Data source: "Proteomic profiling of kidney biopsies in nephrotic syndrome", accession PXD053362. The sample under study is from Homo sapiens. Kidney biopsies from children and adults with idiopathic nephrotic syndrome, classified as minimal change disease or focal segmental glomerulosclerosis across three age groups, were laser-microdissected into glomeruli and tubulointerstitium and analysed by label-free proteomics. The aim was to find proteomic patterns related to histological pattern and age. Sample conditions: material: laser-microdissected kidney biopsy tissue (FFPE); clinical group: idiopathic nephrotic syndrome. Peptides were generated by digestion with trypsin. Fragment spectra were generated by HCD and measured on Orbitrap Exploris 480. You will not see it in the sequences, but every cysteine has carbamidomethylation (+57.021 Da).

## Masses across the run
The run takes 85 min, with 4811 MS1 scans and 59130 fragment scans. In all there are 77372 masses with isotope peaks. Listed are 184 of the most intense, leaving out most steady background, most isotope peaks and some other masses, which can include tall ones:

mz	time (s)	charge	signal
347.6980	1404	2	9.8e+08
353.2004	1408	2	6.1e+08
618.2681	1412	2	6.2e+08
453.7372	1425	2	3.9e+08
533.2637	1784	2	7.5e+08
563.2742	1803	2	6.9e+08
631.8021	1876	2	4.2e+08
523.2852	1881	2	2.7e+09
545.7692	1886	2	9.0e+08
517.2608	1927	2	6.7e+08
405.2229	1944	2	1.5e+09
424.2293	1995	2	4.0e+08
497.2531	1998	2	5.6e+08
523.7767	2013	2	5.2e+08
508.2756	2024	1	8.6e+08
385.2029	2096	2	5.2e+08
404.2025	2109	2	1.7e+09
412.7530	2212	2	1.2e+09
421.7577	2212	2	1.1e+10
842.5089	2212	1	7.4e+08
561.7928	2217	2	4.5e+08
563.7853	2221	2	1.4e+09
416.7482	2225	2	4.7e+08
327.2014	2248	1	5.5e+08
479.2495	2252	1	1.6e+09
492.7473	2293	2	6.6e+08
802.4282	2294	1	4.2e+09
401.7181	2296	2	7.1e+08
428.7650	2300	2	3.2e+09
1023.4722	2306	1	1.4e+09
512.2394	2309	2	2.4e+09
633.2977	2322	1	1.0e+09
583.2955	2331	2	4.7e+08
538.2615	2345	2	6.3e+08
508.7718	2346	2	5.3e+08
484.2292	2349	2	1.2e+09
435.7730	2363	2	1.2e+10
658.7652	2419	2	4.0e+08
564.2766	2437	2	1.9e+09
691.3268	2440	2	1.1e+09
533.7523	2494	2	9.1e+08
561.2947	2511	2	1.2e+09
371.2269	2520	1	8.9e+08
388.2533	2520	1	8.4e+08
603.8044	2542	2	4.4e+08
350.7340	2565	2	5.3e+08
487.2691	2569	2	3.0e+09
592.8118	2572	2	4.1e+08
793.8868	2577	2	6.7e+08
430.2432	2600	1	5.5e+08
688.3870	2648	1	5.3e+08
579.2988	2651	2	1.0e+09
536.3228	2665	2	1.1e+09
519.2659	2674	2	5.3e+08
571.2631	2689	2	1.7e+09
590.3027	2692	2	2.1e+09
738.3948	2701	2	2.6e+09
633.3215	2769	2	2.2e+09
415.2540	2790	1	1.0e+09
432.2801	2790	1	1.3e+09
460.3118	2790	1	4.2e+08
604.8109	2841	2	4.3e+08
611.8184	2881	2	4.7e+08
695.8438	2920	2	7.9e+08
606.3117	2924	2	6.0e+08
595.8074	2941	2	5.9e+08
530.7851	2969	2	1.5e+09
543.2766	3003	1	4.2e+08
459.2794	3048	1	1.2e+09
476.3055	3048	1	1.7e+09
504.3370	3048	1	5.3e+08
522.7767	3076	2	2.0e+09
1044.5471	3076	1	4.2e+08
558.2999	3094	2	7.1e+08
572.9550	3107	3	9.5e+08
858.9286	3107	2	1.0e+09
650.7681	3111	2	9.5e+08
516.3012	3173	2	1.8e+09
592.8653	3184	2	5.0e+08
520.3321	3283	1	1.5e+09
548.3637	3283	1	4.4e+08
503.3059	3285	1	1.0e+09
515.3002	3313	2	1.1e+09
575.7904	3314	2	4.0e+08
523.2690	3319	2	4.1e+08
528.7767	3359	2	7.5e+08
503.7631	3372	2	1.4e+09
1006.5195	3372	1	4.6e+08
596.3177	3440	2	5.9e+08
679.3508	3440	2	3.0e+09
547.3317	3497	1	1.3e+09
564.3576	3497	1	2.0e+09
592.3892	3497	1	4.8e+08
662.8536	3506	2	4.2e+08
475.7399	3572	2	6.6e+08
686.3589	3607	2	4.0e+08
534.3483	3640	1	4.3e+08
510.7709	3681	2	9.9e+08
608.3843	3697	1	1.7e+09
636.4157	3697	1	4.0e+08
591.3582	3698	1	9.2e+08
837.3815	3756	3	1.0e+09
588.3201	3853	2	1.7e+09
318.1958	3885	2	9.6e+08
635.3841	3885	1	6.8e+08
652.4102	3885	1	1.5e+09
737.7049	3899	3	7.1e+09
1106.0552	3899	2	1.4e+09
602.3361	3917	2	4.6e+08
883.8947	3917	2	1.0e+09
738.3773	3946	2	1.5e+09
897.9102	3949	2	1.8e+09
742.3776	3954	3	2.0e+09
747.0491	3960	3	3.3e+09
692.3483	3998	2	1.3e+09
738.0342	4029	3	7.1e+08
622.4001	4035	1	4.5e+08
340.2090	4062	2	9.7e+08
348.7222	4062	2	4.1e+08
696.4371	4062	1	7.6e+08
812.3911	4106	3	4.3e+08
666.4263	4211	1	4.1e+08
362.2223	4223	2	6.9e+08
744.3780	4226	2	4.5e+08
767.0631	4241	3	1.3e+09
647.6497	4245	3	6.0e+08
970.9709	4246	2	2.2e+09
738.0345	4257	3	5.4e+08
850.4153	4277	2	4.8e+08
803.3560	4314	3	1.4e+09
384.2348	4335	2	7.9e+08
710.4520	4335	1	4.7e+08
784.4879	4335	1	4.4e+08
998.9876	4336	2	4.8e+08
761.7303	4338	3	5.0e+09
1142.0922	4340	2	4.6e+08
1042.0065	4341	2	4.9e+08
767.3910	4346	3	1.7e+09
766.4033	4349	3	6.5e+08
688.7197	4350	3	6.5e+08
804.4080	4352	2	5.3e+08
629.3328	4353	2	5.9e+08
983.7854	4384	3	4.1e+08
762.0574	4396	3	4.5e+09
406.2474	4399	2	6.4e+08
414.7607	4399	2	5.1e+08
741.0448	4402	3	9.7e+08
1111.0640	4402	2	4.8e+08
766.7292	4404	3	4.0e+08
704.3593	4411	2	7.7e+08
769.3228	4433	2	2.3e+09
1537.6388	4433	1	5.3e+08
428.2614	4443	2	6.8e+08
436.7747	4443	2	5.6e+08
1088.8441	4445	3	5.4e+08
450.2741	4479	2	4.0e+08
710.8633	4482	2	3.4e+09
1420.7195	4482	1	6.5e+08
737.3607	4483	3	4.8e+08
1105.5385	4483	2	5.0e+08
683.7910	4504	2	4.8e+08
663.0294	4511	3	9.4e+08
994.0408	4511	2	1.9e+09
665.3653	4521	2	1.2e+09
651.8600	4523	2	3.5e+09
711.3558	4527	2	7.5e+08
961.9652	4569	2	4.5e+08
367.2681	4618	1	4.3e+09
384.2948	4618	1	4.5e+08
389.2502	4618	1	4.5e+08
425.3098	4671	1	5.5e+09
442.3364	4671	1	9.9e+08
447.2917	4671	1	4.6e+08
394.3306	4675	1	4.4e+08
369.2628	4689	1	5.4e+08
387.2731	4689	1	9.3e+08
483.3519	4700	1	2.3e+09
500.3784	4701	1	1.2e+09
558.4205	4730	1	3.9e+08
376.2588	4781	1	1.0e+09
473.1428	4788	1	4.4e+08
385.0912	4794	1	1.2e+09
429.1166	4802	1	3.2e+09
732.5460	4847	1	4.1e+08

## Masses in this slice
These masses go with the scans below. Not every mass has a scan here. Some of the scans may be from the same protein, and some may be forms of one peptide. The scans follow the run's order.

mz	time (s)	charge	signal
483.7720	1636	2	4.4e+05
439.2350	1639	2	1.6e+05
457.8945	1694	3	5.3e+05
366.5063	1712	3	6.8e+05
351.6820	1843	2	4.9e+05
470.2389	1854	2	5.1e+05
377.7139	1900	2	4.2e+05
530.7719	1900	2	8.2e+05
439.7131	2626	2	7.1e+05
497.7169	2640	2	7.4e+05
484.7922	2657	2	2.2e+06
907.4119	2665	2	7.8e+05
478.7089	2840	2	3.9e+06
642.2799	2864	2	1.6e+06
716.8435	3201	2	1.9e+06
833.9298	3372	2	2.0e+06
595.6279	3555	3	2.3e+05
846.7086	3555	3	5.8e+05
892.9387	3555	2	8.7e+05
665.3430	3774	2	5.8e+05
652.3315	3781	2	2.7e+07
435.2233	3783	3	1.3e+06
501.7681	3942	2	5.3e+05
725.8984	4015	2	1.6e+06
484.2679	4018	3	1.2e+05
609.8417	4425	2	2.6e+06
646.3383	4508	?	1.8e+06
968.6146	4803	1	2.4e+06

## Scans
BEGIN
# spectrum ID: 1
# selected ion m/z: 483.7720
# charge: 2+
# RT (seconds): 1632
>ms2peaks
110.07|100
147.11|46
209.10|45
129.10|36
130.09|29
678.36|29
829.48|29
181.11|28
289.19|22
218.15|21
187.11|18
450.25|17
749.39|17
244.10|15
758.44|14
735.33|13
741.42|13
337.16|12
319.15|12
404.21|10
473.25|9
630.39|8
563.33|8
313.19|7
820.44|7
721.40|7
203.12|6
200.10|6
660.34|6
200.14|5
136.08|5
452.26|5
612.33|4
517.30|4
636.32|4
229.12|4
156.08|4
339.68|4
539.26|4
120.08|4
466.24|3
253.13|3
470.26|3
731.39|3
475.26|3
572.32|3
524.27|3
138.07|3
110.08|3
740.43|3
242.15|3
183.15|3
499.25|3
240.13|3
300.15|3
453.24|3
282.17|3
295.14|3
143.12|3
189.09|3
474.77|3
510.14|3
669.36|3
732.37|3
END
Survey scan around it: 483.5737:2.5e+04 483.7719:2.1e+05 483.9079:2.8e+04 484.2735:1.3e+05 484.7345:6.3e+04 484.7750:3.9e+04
Interpretation: HAQLLDAAK [0.99]
Protein: N-acylglucosamine 2-epimerase (RENBP, P51606)
Peaks accounted for: 110.07 = H immonium, 129.10 = y1-18, 130.09 = y1-17, 147.11 = y1, 181.11 = a2, 200.10 = internal AQ, 200.14 = y2-18, 209.10 = b2, 218.15 = y2, 229.12 = internal LD, 242.15 = internal QL, 282.17 = b5^2+, 289.19 = y3, 300.15 = internal LDA, 313.19 = internal AQL, 319.15 = b3-18, 337.16 = b3, 339.68 = b6^2+, 404.21 = y4, 450.25 = b4, 474.77 = p-18^2+, 517.30 = y5, 563.33 = b5, 630.39 = y6, 660.34 = b6-18, 678.36 = b6, 721.40 = a7, 731.39 = b7-18, 732.37 = b7-17, 740.43 = y7-18, 741.42 = y7-17, 749.39 = b7, 758.44 = y7, 820.44 = b8, 829.48 = y8

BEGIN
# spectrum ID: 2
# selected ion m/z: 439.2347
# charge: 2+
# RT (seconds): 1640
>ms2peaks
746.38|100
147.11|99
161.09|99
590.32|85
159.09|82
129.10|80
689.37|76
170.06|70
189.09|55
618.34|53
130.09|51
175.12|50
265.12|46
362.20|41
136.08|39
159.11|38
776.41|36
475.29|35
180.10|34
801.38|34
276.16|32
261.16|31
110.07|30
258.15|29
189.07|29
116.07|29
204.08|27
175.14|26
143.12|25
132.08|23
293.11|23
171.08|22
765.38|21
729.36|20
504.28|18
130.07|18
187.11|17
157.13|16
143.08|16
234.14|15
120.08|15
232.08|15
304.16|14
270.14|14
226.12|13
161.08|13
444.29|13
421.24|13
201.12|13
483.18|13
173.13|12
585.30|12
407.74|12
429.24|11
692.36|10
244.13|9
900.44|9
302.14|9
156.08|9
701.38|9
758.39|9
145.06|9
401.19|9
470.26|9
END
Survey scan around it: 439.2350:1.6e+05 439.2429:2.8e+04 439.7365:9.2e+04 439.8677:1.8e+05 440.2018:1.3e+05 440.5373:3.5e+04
Interpretation: TSVDLTNK [0.99]
Protein: Acyl-coenzyme A thioesterase 13 (ACOT13, Q9NPJ3)
Peaks accounted for: 129.10 = y1-18, 130.09 = y1-17, 147.11 = y1, 161.09 = a2, 171.08 = b2-18, 189.09 = b2, 244.13 = y2-17, 261.16 = y2, 270.14 = b3-18, 302.14 = internal SVD, 362.20 = y3, 475.29 = y4, 590.32 = y5, 689.37 = y6, 758.39 = y7-18, 776.41 = y7

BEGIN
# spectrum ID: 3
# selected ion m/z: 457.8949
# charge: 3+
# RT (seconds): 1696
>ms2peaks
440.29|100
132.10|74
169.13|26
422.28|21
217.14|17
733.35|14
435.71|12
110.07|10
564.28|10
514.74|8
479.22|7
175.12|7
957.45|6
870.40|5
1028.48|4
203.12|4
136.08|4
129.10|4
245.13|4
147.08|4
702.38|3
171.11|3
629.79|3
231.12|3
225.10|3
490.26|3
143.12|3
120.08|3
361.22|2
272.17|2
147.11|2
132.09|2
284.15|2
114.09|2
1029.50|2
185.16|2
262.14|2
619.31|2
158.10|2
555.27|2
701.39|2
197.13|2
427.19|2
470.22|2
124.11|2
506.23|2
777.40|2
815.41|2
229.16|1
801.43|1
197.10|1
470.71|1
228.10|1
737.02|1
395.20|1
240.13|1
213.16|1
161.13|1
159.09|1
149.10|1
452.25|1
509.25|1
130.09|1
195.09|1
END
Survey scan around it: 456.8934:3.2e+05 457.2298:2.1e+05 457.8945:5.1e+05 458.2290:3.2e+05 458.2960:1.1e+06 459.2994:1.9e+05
Interpretation: LMVASHNEESVR [0.99]
Protein: Hydroxyproline dehydrogenase (PRODH2, Q9UF12)
Peaks accounted for: 110.07 = H immonium, 175.12 = y1, 217.14 = a2, 245.13 = b2, 361.22 = y3, 395.20 = internal VASH, 427.19 = y7-17^2+, 435.71 = y7^2+, 470.22 = y8-18^2+, 470.71 = y8-17^2+, 479.22 = y8^2+, 490.26 = y4, 506.23 = b9^2+, 514.74 = y9^2+, 555.27 = y10-18^2+, 564.28 = y10^2+, 619.31 = y5, 629.79 = y11^2+, 733.35 = y6, 870.40 = y7, 957.45 = y8, 1028.48 = y9

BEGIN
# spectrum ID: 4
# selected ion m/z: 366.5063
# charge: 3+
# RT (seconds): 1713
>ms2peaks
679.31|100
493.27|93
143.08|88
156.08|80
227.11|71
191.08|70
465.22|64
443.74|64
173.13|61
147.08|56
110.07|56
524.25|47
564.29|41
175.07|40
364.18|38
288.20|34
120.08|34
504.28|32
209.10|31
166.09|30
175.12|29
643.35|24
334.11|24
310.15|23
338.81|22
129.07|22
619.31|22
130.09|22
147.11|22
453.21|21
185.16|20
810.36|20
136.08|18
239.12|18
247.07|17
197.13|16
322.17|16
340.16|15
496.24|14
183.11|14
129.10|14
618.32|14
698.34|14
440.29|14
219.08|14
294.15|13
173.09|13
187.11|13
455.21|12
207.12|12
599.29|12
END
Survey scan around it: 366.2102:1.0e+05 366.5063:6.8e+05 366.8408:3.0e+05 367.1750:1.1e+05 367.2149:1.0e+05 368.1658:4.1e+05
Interpretation: LSSMDVTHAH [0.99]
Protein: Glycine N-acyltransferase (GLYAT, Q6IB77)
Peaks accounted for: 110.07 = H immonium, 156.08 = y1, 173.13 = a2, 183.11 = b2-18, 209.10 = y2-18, 227.11 = y2, 310.15 = internal THA, 334.11 = internal SMD, 340.16 = y6^2+, 364.18 = y3, 453.21 = internal DVTH, 465.22 = y4, 564.29 = y5, 679.31 = y6, 810.36 = y7

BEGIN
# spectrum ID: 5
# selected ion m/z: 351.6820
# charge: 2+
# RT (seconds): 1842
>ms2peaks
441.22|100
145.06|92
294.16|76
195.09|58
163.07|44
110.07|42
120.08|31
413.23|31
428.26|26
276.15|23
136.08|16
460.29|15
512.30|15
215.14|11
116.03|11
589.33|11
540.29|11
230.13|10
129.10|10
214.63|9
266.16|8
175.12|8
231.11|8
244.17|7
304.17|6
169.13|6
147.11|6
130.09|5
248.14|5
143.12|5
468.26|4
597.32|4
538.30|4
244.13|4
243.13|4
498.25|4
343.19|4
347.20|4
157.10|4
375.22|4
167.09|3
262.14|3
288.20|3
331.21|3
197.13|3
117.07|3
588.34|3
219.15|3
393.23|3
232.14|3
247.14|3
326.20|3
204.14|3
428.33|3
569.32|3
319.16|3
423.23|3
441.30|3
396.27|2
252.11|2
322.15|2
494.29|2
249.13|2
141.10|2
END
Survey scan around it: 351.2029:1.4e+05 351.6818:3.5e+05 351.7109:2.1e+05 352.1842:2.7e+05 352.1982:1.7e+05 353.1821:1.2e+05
Interpretation: HGVFVGS [0.90]
Protein: Phosphoenolpyruvate carboxykinase [GTP], mitochondrial (PCK2, Q16822)
Peaks accounted for: 110.07 = H immonium, 120.08 = F immonium, 129.10 = internal GV-28, 145.06 = y2-18, 157.10 = internal GV, 163.07 = y2, 167.09 = a2, 195.09 = b2, 219.15 = internal VF-28, 244.13 = y3-18, 247.14 = internal VF, 262.14 = y3, 266.16 = a3, 276.15 = b3-18, 294.16 = b3, 304.17 = internal GVF, 413.23 = a4, 441.22 = b4, 512.30 = a5, 540.29 = b5, 569.32 = a6, 597.32 = b6

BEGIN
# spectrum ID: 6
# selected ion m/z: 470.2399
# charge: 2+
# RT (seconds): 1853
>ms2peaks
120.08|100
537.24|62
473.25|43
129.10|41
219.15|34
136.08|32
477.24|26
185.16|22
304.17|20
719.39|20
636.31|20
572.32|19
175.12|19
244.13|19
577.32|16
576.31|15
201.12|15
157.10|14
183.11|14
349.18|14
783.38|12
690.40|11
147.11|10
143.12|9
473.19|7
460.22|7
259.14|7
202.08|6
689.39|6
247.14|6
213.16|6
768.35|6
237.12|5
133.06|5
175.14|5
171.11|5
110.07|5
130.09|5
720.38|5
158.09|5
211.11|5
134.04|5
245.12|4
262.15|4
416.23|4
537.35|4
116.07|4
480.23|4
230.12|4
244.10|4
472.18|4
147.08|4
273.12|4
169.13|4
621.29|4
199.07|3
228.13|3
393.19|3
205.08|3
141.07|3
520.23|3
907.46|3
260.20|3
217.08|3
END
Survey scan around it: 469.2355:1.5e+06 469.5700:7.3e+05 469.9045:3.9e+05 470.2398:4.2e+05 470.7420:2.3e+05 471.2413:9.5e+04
Interpretation: GVFVGSAM[+15.9949]R [0.99]
Protein: Phosphoenolpyruvate carboxykinase [GTP], mitochondrial (PCK2, Q16822)
Peaks accounted for: 120.08 = F immonium, 129.10 = a2, 157.10 = b2, 158.09 = y1-17, 175.12 = y1, 244.13 = internal VGS, 304.17 = b3, 393.19 = y3, 416.23 = y4-64, 480.23 = y4, 537.24 = y5, 636.31 = y6, 719.39 = y7-64, 783.38 = y7

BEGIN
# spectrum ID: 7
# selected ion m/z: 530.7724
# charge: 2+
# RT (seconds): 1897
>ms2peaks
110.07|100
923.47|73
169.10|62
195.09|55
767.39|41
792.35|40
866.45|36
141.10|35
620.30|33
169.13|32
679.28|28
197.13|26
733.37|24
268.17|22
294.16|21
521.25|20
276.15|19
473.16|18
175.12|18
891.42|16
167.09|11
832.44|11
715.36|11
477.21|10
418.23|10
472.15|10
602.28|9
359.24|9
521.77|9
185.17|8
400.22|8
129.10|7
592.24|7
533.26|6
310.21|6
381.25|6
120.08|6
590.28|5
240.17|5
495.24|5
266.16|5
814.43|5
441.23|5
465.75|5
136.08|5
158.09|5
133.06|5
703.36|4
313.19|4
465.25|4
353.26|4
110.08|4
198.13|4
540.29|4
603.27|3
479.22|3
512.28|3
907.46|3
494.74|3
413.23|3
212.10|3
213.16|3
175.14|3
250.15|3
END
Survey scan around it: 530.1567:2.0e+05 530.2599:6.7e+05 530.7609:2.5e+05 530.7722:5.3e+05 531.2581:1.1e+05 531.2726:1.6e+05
Against scan 5, this peptide measures about 358.18 Da heavier. Shared peaks include that scan's b2, b3, b4 and b5. Shifted by that mass: that scan's y2 to 521.25 (y5 here).
Interpretation: HGVFVGSAMR [0.99]
Protein: Phosphoenolpyruvate carboxykinase [GTP], mitochondrial (PCK2, Q16822)
Peaks accounted for: 110.07 = H immonium, 120.08 = F immonium, 158.09 = y1-17, 167.09 = a2, 175.12 = y1, 195.09 = b2, 266.16 = a3, 276.15 = b3-18, 294.16 = b3, 413.23 = a4, 441.23 = b4, 521.25 = y5, 521.77 = p-18^2+, 540.29 = b5, 767.39 = y7, 866.45 = y8, 923.47 = y9

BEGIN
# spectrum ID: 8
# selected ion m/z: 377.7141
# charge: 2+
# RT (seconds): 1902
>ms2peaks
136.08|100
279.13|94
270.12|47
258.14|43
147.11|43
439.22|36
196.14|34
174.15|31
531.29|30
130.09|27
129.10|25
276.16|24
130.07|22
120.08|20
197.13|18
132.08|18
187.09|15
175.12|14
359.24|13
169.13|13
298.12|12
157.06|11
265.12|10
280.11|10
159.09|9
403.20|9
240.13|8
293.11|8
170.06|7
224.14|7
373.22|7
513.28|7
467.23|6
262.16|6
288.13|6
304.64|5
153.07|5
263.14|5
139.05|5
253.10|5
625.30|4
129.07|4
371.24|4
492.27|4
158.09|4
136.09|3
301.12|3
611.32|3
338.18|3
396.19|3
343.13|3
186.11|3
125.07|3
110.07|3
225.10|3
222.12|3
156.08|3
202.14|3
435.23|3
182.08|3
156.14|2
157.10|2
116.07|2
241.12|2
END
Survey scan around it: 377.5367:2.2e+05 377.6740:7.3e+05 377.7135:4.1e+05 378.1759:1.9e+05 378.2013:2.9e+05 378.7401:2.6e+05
Interpretation: QIGD[-18.0106]ALR [0.25]
Protein: Alpha-aminoadipic semialdehyde dehydrogenase (ALDH7A1, P49419) (or a close relative), if the peptide is right
Peaks accounted for: 158.09 = y1-17, 175.12 = y1, 224.14 = b2-18, 359.24 = y3, 396.19 = b4, 467.23 = b5, 513.28 = y5

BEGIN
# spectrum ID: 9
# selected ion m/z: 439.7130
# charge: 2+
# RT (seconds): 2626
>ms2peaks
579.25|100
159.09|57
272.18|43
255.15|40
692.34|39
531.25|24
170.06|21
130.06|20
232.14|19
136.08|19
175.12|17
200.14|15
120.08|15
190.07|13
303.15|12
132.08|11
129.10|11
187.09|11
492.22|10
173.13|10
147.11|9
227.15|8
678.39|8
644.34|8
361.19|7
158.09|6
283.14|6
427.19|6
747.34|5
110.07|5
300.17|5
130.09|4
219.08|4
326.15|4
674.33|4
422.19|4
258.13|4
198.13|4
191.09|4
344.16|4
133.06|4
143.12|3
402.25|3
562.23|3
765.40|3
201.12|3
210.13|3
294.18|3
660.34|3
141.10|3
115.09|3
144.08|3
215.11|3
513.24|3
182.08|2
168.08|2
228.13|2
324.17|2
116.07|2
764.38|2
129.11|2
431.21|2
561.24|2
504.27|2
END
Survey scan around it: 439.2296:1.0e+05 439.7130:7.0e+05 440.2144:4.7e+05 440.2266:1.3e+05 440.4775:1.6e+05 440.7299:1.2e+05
Interpretation: WLSMEGR [0.99]
Protein: Phosphoenolpyruvate carboxykinase [GTP], mitochondrial (PCK2, Q16822)
Peaks accounted for: 129.11 = R immonium, 158.09 = y1-17, 159.09 = W immonium, 173.13 = internal LS-28, 175.12 = y1, 191.09 = internal SM-28, 201.12 = internal LS, 215.11 = y2-17, 219.08 = internal SM, 232.14 = y2, 272.18 = a2, 300.17 = b2, 344.16 = y3-17, 361.19 = y3, 492.22 = y4, 561.24 = y5-18, 562.23 = y5-17, 579.25 = y5, 674.33 = y6-18, 692.34 = y6

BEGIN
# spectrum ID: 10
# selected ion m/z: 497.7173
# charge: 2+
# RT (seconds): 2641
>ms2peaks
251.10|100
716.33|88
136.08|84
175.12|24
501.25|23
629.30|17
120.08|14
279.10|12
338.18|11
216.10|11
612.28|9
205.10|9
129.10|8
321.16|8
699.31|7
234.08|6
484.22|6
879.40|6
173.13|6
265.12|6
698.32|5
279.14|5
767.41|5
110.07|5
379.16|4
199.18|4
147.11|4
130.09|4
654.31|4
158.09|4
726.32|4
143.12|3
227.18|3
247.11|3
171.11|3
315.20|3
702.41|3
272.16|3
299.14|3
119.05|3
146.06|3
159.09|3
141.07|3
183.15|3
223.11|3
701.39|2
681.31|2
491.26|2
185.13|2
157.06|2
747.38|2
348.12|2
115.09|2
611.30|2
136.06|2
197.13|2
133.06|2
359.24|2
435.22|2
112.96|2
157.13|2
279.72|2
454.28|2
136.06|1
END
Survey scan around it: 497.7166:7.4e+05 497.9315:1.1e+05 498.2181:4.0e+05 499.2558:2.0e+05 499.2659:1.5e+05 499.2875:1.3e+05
Interpretation: DYSQYYR [0.99]
Protein: Keratin, type I cytoskeletal 17 (KRT17, Q04695) (or a close relative), a common contaminant
Peaks accounted for: 136.08 = Y immonium, 158.09 = y1-17, 175.12 = y1, 216.10 = internal SQ, 251.10 = a2, 279.10 = b2, 321.16 = y2-17, 338.18 = y2, 348.12 = b3-18, 379.16 = internal YSQ, 484.22 = y3-17, 501.25 = y3, 612.28 = y4-17, 629.30 = y4, 698.32 = y5-18, 699.31 = y5-17, 716.33 = y5, 879.40 = y6

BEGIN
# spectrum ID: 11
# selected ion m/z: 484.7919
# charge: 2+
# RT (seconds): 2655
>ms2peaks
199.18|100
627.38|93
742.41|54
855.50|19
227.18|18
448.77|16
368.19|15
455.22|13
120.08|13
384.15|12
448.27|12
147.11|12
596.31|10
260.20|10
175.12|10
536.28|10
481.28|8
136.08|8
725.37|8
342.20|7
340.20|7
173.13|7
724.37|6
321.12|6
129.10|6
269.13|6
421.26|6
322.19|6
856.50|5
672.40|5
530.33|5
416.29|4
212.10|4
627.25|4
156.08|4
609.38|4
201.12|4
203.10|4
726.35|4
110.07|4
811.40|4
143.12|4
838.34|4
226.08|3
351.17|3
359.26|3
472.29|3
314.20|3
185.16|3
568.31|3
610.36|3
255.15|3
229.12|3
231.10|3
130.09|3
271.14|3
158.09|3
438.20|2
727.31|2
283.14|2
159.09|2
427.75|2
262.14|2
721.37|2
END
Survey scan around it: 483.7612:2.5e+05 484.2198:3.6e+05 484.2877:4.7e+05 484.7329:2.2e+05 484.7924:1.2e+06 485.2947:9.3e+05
Interpretation: IIDPNGVIK [0.99]
Protein: Thioredoxin-dependent peroxide reductase, mitochondrial (PRDX3, P30048)
Peaks accounted for: 129.10 = y1-18, 130.09 = y1-17, 147.11 = y1, 199.18 = a2, 201.12 = internal ID-28, 212.10 = internal PN, 227.18 = b2, 229.12 = internal ID, 260.20 = y2, 269.13 = internal PNG, 271.14 = internal NGV, 314.20 = y6^2+, 342.20 = b3, 359.26 = y3, 368.19 = internal PNGV, 384.15 = internal DPNG, 416.29 = y4, 481.28 = internal PNGVI, 530.33 = y5, 610.36 = y6-17, 627.38 = y6, 742.41 = y7, 855.50 = y8

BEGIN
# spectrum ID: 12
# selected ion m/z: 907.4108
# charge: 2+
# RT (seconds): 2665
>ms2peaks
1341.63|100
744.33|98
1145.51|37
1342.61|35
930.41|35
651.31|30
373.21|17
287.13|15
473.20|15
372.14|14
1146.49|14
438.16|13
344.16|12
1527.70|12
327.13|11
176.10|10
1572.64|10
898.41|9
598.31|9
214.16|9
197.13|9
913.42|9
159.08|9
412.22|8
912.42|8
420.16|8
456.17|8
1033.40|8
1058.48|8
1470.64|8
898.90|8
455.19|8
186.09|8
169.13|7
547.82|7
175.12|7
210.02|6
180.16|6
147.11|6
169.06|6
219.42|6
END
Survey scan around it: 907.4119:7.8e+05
Interpretation: TGQGEPVSQWPCNPEK [0.99]
Protein: Phosphoenolpyruvate carboxykinase [GTP], mitochondrial (PCK2, Q16822)
Peaks accounted for: 147.11 = y1, 159.08 = b2, 169.13 = internal PV-28, 186.09 = internal GQ, 197.13 = internal PV, 287.13 = b3, 327.13 = b4-17, 344.16 = b4, 373.21 = y3, 412.22 = internal PVSQ, 455.19 = b5-18, 456.17 = b5-17, 473.20 = b5, 651.31 = b7-18, 744.33 = y6, 898.41 = p-18^2+, 898.90 = p-17^2+, 930.41 = y7, 1058.48 = y8, 1145.51 = y9, 1341.63 = y11, 1470.64 = y12, 1527.70 = y13

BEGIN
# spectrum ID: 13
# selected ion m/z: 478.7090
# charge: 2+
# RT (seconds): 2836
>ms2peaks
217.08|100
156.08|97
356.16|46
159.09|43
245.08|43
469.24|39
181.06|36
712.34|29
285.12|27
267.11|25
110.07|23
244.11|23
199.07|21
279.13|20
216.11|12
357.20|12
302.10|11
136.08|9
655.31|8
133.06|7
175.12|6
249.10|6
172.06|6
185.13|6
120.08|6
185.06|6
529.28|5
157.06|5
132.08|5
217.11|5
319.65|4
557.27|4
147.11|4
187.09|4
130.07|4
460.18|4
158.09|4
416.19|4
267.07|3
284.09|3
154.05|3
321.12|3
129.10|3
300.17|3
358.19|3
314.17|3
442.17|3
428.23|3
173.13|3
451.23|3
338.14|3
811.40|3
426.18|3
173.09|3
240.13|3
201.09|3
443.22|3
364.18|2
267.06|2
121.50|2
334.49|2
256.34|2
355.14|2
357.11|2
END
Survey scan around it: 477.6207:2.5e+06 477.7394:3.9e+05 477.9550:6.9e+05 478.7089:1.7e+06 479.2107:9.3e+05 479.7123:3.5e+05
Interpretation: DEGWLAEH [0.99]
Protein: Phosphoenolpyruvate carboxykinase [GTP], mitochondrial (PCK2, Q16822)
Peaks accounted for: 110.07 = H immonium, 156.08 = y1, 159.09 = W immonium, 173.09 = internal AE-28, 185.13 = internal LA, 201.09 = internal AE, 216.11 = internal GW-28, 217.08 = a2, 244.11 = internal GW, 245.08 = b2, 267.11 = y2-18, 284.09 = b3-18, 285.12 = y2, 300.17 = internal WL, 302.10 = b3, 314.17 = internal LAE, 338.14 = y3-18, 356.16 = y3, 428.23 = internal GWLA, 451.23 = y4-18, 469.24 = y4, 655.31 = y5, 712.34 = y6

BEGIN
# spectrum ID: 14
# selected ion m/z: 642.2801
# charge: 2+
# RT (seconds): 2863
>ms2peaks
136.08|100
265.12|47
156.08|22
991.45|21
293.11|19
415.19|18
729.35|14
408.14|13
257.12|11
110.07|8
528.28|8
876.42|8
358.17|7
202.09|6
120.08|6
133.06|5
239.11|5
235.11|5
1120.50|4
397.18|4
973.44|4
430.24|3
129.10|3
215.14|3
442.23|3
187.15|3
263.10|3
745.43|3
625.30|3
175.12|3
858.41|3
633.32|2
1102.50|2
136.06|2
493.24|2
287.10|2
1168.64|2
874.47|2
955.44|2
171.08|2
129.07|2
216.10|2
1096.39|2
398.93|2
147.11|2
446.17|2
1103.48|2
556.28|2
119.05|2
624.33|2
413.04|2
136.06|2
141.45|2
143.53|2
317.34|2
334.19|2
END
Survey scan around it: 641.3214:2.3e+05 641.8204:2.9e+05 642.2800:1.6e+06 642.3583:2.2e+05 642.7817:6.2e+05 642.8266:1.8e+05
Interpretation: YEDFSNLGTTH [0.99]
Protein: Cytochrome b-c1 complex subunit 2, mitochondrial (UQCRC2, P22695)
Peaks accounted for: 110.07 = H immonium, 120.08 = F immonium, 136.08 = Y immonium, 156.08 = y1, 235.11 = internal FS, 239.11 = y2-18, 257.12 = y2, 263.10 = internal DF, 265.12 = a2, 293.11 = b2, 358.17 = y3, 397.18 = y4-18, 408.14 = b3, 415.19 = y4, 528.28 = y5, 625.30 = y6-17, 729.35 = y7, 858.41 = y8-18, 876.42 = y8, 973.44 = y9-18, 991.45 = y9, 1120.50 = y10

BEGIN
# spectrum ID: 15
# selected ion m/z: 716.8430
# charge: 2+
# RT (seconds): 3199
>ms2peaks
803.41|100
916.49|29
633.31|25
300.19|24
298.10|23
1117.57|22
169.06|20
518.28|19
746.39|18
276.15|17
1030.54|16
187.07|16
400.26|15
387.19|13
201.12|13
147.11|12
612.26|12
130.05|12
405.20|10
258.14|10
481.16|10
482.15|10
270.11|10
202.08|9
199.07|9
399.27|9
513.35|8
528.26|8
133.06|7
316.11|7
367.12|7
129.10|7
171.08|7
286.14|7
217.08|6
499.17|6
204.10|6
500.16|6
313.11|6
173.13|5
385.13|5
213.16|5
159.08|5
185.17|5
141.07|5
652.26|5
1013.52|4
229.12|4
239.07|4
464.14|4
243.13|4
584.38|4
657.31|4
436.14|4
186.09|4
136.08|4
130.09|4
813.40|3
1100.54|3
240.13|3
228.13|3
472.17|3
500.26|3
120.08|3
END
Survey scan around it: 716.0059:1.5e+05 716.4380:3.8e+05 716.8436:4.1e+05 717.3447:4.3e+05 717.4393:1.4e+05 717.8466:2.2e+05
Interpretation: EGESNLGLDLEEK [0.99]
Protein: Small integral membrane protein 24 (SMIM24, O75264)
Peaks accounted for: 129.10 = y1-18, 130.09 = y1-17, 147.11 = y1, 159.08 = a2, 169.06 = b2-18, 187.07 = b2, 199.07 = internal ES-18, 201.12 = internal LD-28, 202.08 = internal SN, 217.08 = internal ES, 228.13 = internal NL, 229.12 = internal LD, 243.13 = internal LE, 258.14 = y2-18, 276.15 = y2, 286.14 = internal GLD, 298.10 = b3-18, 316.11 = b3, 385.13 = b4-18, 387.19 = y3-18, 405.20 = y3, 499.17 = b5-18, 500.16 = b5-17, 518.28 = y4, 612.26 = b6-18, 633.31 = y5, 746.39 = y6, 803.41 = y7, 916.49 = y8, 1013.52 = y9-17, 1030.54 = y9, 1100.54 = y10-17, 1117.57 = y10

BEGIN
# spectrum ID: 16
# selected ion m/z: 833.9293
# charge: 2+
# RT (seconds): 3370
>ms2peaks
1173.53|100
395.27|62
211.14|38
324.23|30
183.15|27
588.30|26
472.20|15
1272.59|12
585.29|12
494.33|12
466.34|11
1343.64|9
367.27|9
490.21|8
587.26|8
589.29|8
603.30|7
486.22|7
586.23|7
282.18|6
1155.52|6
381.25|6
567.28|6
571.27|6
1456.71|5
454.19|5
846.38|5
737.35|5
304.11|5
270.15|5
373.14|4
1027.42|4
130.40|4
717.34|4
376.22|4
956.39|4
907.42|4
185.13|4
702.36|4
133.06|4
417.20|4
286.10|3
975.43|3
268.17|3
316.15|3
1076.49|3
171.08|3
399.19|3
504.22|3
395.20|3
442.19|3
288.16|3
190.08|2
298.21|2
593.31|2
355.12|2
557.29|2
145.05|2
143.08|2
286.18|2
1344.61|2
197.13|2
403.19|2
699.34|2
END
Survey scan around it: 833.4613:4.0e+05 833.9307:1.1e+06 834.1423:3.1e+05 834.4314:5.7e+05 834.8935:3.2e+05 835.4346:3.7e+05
Interpretation: PLLAVPTEEEPDSAAK [0.99]
Protein: Hydroxyproline dehydrogenase (PRODH2, Q9UF12)
Peaks accounted for: 143.08 = internal AA, 183.15 = a2, 185.13 = internal LA, 197.13 = internal VP, 211.14 = b2, 268.17 = internal AVP, 298.21 = internal LLA, 324.23 = b3, 367.27 = a4, 376.22 = y4, 381.25 = internal LAVP, 395.27 = b4, 442.19 = internal PDSAA, 466.34 = a5, 494.33 = b5, 571.27 = y6-17, 588.30 = y6, 717.34 = y7, 846.38 = y8, 975.43 = y9, 1155.52 = y11-18, 1173.53 = y11, 1272.59 = y12, 1343.64 = y13, 1456.71 = y14

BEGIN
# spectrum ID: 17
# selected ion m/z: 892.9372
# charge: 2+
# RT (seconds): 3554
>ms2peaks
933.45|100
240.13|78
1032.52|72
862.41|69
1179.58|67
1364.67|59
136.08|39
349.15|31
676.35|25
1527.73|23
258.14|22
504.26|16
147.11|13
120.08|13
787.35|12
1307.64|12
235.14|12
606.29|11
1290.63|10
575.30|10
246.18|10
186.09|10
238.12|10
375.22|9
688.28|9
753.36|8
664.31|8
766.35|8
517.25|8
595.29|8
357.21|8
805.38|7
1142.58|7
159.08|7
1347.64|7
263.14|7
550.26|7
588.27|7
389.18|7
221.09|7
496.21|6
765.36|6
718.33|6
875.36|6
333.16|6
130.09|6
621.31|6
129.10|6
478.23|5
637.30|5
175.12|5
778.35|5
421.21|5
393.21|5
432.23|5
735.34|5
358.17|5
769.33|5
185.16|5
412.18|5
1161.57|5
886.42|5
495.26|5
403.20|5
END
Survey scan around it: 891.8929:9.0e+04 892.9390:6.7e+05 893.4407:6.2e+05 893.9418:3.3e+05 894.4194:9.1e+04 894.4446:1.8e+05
Interpretation: ASVYGQFVAGETAEEVK [0.99]
Protein: Hydroxyproline dehydrogenase (PRODH2, Q9UF12)
Peaks accounted for: 120.08 = F immonium, 129.10 = y1-18, 130.09 = y1-17, 136.08 = Y immonium, 147.11 = y1, 159.08 = b2, 186.09 = internal GQ, 221.09 = internal YG, 235.14 = internal VY-28, 240.13 = b3-18, 246.18 = y2, 258.14 = b3, 263.14 = internal VY, 333.16 = internal GQF, 349.15 = internal YGQ, 357.21 = y3-18, 375.22 = y3, 393.21 = a4, 403.20 = b4-18, 421.21 = b4, 432.23 = internal GQFV, 478.23 = b5, 504.26 = y4, 575.30 = y5, 588.27 = b6-18, 606.29 = b6, 676.35 = y6, 735.34 = b7-18, 753.36 = b7, 805.38 = y7, 862.41 = y8, 933.45 = y9, 1032.52 = y10, 1161.57 = y11-18, 1179.58 = y11, 1290.63 = y12-17, 1307.64 = y12, 1347.64 = y13-17, 1364.67 = y13, 1527.73 = y14

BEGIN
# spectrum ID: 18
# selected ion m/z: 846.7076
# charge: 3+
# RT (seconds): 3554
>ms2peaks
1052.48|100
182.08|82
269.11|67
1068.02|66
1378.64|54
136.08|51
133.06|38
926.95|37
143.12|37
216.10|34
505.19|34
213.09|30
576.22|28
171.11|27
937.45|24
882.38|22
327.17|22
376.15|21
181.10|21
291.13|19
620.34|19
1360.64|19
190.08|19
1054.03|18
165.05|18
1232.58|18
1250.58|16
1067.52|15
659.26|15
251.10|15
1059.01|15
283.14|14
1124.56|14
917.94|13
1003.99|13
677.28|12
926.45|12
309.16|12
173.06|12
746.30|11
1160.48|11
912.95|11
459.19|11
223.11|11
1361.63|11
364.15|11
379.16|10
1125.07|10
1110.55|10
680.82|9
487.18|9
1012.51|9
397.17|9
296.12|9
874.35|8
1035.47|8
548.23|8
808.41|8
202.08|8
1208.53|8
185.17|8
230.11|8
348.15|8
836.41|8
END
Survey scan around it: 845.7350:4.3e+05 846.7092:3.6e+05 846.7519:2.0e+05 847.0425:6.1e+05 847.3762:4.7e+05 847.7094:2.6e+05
Interpretation: AVAQLHGMEDPTQPDYEATSQSY [0.90]
Protein: Hydroxyproline dehydrogenase (PRODH2, Q9UF12)
Peaks accounted for: 136.08 = Y immonium, 143.12 = a2, 171.11 = b2, 182.08 = y1, 213.09 = internal DP, 216.10 = internal SQ, 230.11 = internal TQ, 251.10 = y2-18, 269.11 = y2, 309.16 = internal PTQ-18, 327.17 = internal PTQ, 364.15 = internal YEA, 376.15 = internal PDY, 379.16 = y3-18, 397.17 = y3, 505.19 = internal PDYE, 576.22 = internal PDYEA, 620.34 = b6, 677.28 = internal PDYEAT, 680.82 = b13-18^2+, 808.41 = b8, 937.45 = b9, 1035.47 = b10-17, 1052.48 = b10, 1160.48 = y10, 1232.58 = b12-18, 1250.58 = b12, 1360.64 = b13-18, 1361.63 = b13-17, 1378.64 = b13

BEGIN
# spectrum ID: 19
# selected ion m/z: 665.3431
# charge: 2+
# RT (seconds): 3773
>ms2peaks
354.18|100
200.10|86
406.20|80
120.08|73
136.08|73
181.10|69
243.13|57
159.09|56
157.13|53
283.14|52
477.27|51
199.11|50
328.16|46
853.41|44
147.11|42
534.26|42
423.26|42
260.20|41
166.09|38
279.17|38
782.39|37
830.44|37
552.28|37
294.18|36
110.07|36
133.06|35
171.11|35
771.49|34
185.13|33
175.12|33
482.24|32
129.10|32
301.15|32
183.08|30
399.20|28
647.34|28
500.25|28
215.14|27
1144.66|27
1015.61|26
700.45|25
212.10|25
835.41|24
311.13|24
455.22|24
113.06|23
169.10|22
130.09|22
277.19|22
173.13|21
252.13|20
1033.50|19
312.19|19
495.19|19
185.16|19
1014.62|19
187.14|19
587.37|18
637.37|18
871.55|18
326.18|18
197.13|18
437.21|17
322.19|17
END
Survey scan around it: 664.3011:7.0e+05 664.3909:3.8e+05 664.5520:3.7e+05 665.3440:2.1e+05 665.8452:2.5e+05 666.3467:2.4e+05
Interpretation: AQQATPGGAAPTIF [0.99]
Protein: Adenosine 5'-monophosphoramidase HINT2 (HINT2, Q9BX68)
Peaks accounted for: 120.08 = F immonium, 166.09 = y1, 183.08 = b2-17, 200.10 = b2, 212.10 = internal PGG, 279.17 = y2, 283.14 = internal PGGA, 294.18 = internal PTI-18, 301.15 = internal QAT, 311.13 = b3-17, 312.19 = internal PTI, 328.16 = b3, 354.18 = internal PGGAA, 399.20 = b4, 477.27 = y4, 482.24 = b5-18, 500.25 = b5, 782.39 = b9, 830.44 = y9, 835.41 = b10-18, 853.41 = b10, 1033.50 = b12-18

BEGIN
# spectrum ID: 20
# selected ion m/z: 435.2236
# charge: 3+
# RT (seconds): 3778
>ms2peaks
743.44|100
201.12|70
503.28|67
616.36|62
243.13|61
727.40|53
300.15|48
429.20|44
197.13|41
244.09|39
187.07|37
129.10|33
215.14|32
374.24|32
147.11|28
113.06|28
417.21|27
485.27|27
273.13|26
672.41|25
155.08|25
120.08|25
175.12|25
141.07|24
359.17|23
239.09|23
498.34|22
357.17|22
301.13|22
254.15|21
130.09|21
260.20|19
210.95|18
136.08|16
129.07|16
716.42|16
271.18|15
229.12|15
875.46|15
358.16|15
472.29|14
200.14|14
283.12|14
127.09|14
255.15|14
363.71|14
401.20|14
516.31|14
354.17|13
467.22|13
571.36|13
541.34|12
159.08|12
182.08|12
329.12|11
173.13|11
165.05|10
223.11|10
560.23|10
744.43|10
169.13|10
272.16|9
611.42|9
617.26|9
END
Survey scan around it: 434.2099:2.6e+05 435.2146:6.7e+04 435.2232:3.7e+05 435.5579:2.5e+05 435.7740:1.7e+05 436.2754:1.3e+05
Interpretation: ADLEMQIENLK [0.99]
Protein: Keratin, type I cytoskeletal 17 (KRT17, Q04695) (or a close relative), a common contaminant
Peaks accounted for: 129.10 = y1-18, 130.09 = y1-17, 147.11 = y1, 159.08 = a2, 187.07 = b2, 260.20 = y2, 272.16 = a3, 300.15 = b3, 357.17 = internal IEN, 358.16 = internal DLE, 363.71 = y6-18^2+, 374.24 = y3, 401.20 = a4, 429.20 = b4, 485.27 = y4-18, 503.28 = y4, 560.23 = b5, 616.36 = y5, 727.40 = y6-17, 744.43 = y6, 875.46 = y7

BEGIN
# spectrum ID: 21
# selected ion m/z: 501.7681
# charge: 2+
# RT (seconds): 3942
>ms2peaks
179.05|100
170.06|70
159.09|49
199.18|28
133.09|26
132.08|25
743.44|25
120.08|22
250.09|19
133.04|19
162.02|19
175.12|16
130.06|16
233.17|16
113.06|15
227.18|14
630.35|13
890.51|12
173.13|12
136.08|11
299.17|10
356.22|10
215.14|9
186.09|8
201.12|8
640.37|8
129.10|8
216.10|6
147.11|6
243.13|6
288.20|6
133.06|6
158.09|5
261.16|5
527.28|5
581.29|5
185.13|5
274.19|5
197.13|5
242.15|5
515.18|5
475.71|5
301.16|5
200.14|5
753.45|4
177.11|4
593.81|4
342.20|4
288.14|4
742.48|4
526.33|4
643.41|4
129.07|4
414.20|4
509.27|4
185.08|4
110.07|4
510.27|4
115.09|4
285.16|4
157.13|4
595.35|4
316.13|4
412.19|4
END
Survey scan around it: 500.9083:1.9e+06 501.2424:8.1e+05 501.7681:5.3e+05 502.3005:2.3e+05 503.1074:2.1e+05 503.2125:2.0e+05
Interpretation: LIEVANLAC [0.99]
Protein: Catenin alpha-1 (CTNNA1, P35221)
Peaks accounted for: 133.04 = C(cam) immonium, 179.05 = y1, 199.18 = a2, 227.18 = b2, 250.09 = y2, 285.16 = internal VAN, 299.17 = internal ANL, 342.20 = internal IEV, 356.22 = b3, 414.20 = internal EVAN, 640.37 = b6, 753.45 = b7

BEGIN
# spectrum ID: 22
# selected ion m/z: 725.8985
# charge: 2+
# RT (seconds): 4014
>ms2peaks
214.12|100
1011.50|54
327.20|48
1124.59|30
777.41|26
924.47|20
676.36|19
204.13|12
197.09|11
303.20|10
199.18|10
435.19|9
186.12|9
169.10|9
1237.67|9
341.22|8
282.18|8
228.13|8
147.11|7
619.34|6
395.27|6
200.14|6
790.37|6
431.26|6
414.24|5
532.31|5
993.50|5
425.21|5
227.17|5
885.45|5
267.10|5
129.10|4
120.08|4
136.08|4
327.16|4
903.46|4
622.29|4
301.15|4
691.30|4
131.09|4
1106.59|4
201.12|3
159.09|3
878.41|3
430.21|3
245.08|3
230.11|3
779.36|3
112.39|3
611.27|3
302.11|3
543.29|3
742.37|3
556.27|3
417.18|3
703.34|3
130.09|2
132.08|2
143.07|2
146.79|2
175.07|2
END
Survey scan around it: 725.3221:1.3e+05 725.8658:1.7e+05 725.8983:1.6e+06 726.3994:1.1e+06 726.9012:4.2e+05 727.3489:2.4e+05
Interpretation: VNLLSFTGSTQVGK [0.99]
Protein: Alpha-aminoadipic semialdehyde dehydrogenase (ALDH7A1, P49419)
Peaks accounted for: 120.08 = F immonium, 129.10 = y1-18, 130.09 = y1-17, 147.11 = y1, 186.12 = a2, 197.09 = b2-17, 199.18 = internal LL-28, 200.14 = internal NL-28, 201.12 = internal LS, 204.13 = y2, 214.12 = b2, 227.17 = internal LL, 228.13 = internal NL, 230.11 = internal TQ, 303.20 = y3, 327.20 = b3, 341.22 = internal NLL, 414.24 = y4-17, 431.26 = y4, 532.31 = y5, 619.34 = y6, 676.36 = y7, 777.41 = y8, 924.47 = y9, 993.50 = y10-18, 1011.50 = y10, 1106.59 = y11-18, 1124.59 = y11, 1237.67 = y12

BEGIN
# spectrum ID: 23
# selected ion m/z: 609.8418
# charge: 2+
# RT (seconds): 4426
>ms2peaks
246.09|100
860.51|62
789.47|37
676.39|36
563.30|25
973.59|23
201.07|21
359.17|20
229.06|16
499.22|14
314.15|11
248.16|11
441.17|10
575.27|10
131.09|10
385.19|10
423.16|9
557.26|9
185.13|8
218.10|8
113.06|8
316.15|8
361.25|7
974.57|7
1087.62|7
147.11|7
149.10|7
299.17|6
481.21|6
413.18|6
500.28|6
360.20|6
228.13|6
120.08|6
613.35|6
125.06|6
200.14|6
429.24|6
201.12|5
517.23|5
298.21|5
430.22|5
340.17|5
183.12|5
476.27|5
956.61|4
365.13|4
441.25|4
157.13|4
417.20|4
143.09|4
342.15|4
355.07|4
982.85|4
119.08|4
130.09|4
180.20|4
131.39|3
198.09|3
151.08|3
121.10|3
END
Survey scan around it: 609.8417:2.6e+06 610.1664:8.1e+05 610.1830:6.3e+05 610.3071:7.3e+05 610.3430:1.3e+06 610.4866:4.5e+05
Interpretation: MNIALLSDLTK [0.99]
Protein: Thioredoxin-dependent peroxide reductase, mitochondrial (PRDX3, P30048)
Peaks accounted for: 130.09 = y1-17, 147.11 = y1, 200.14 = internal NI-28, 201.12 = internal LS, 218.10 = a2, 228.13 = internal NI, 229.06 = b2-17, 246.09 = b2, 248.16 = y2, 298.21 = internal IAL, 299.17 = internal NIA, 316.15 = internal LSD, 342.15 = b3-17, 359.17 = b3, 361.25 = y3, 413.18 = b4-17, 429.24 = internal LLSD, 430.22 = b4, 476.27 = y4, 563.30 = y5, 676.39 = y6, 789.47 = y7, 860.51 = y8, 973.59 = y9, 1087.62 = y10

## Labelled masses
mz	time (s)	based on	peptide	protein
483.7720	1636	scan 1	HAQLLDAAK	RENBP
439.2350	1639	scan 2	TSVDLTNK	ACOT13
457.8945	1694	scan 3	LMVASHNEESVR	PRODH2
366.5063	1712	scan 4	LSSMDVTHAH	GLYAT
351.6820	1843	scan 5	HGVFVGS	PCK2
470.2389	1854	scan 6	GVFVGSAM[+15.9949]R	PCK2
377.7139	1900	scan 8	QIGD[-18.0106]ALR (only a guess)	ALDH7A1 (or a close relative), if the peptide is right
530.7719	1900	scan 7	HGVFVGSAMR	PCK2
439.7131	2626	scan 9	WLSMEGR	PCK2
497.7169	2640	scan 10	DYSQYYR	KRT17 (or a close relative), a contaminant
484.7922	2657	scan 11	IIDPNGVIK	PRDX3
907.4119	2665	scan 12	TGQGEPVSQWPCNPEK	PCK2
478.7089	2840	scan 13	DEGWLAEH	PCK2
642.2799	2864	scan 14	YEDFSNLGTTH	UQCRC2
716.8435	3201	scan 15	EGESNLGLDLEEK	SMIM24
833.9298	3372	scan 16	PLLAVPTEEEPDSAAK	PRODH2
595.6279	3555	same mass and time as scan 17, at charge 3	ASVYGQFVAGETAEEVK	PRODH2
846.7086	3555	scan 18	AVAQLHGMEDPTQPDYEATSQSY	PRODH2
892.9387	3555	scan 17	ASVYGQFVAGETAEEVK	PRODH2
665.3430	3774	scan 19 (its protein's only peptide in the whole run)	AQQATPGGAAPTIF	HINT2 (rests on one peptide)
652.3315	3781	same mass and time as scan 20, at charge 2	ADLEMQIENLK	KRT17 (or a close relative), a contaminant
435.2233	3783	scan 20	ADLEMQIENLK	KRT17 (or a close relative), a contaminant
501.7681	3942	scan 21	LIEVANLAC	CTNNA1
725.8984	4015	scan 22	VNLLSFTGSTQVGK	ALDH7A1
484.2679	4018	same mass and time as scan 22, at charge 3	VNLLSFTGSTQVGK	ALDH7A1
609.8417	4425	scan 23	MNIALLSDLTK	PRDX3
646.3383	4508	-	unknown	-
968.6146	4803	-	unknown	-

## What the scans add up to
- Scans 3, 16, 17 and 18: 4 peptides of Hydroxyproline dehydrogenase (PRODH2, Q9UF12). These scans cover residues 78-94, 107-122, 313-335 and 355-366 of its 460 residues.
- Scans 5, 6, 7, 9, 12 and 13: 6 peptides of Phosphoenolpyruvate carboxykinase [GTP], mitochondrial (PCK2, Q16822). These scans cover residues 219-234, 275-282, 470-479 and 515-521 of its 640 residues.
- Scans 10 and 20: 2 peptides of Keratin, type I cytoskeletal 17 (KRT17, Q04695), a common contaminant. These scans cover residues 130-136 and 202-212 of its 432 residues.
- Scans 11 and 23: 2 peptides of Thioredoxin-dependent peroxide reductase, mitochondrial (PRDX3, P30048). These scans cover residues 156-166 and 188-196 of its 256 residues.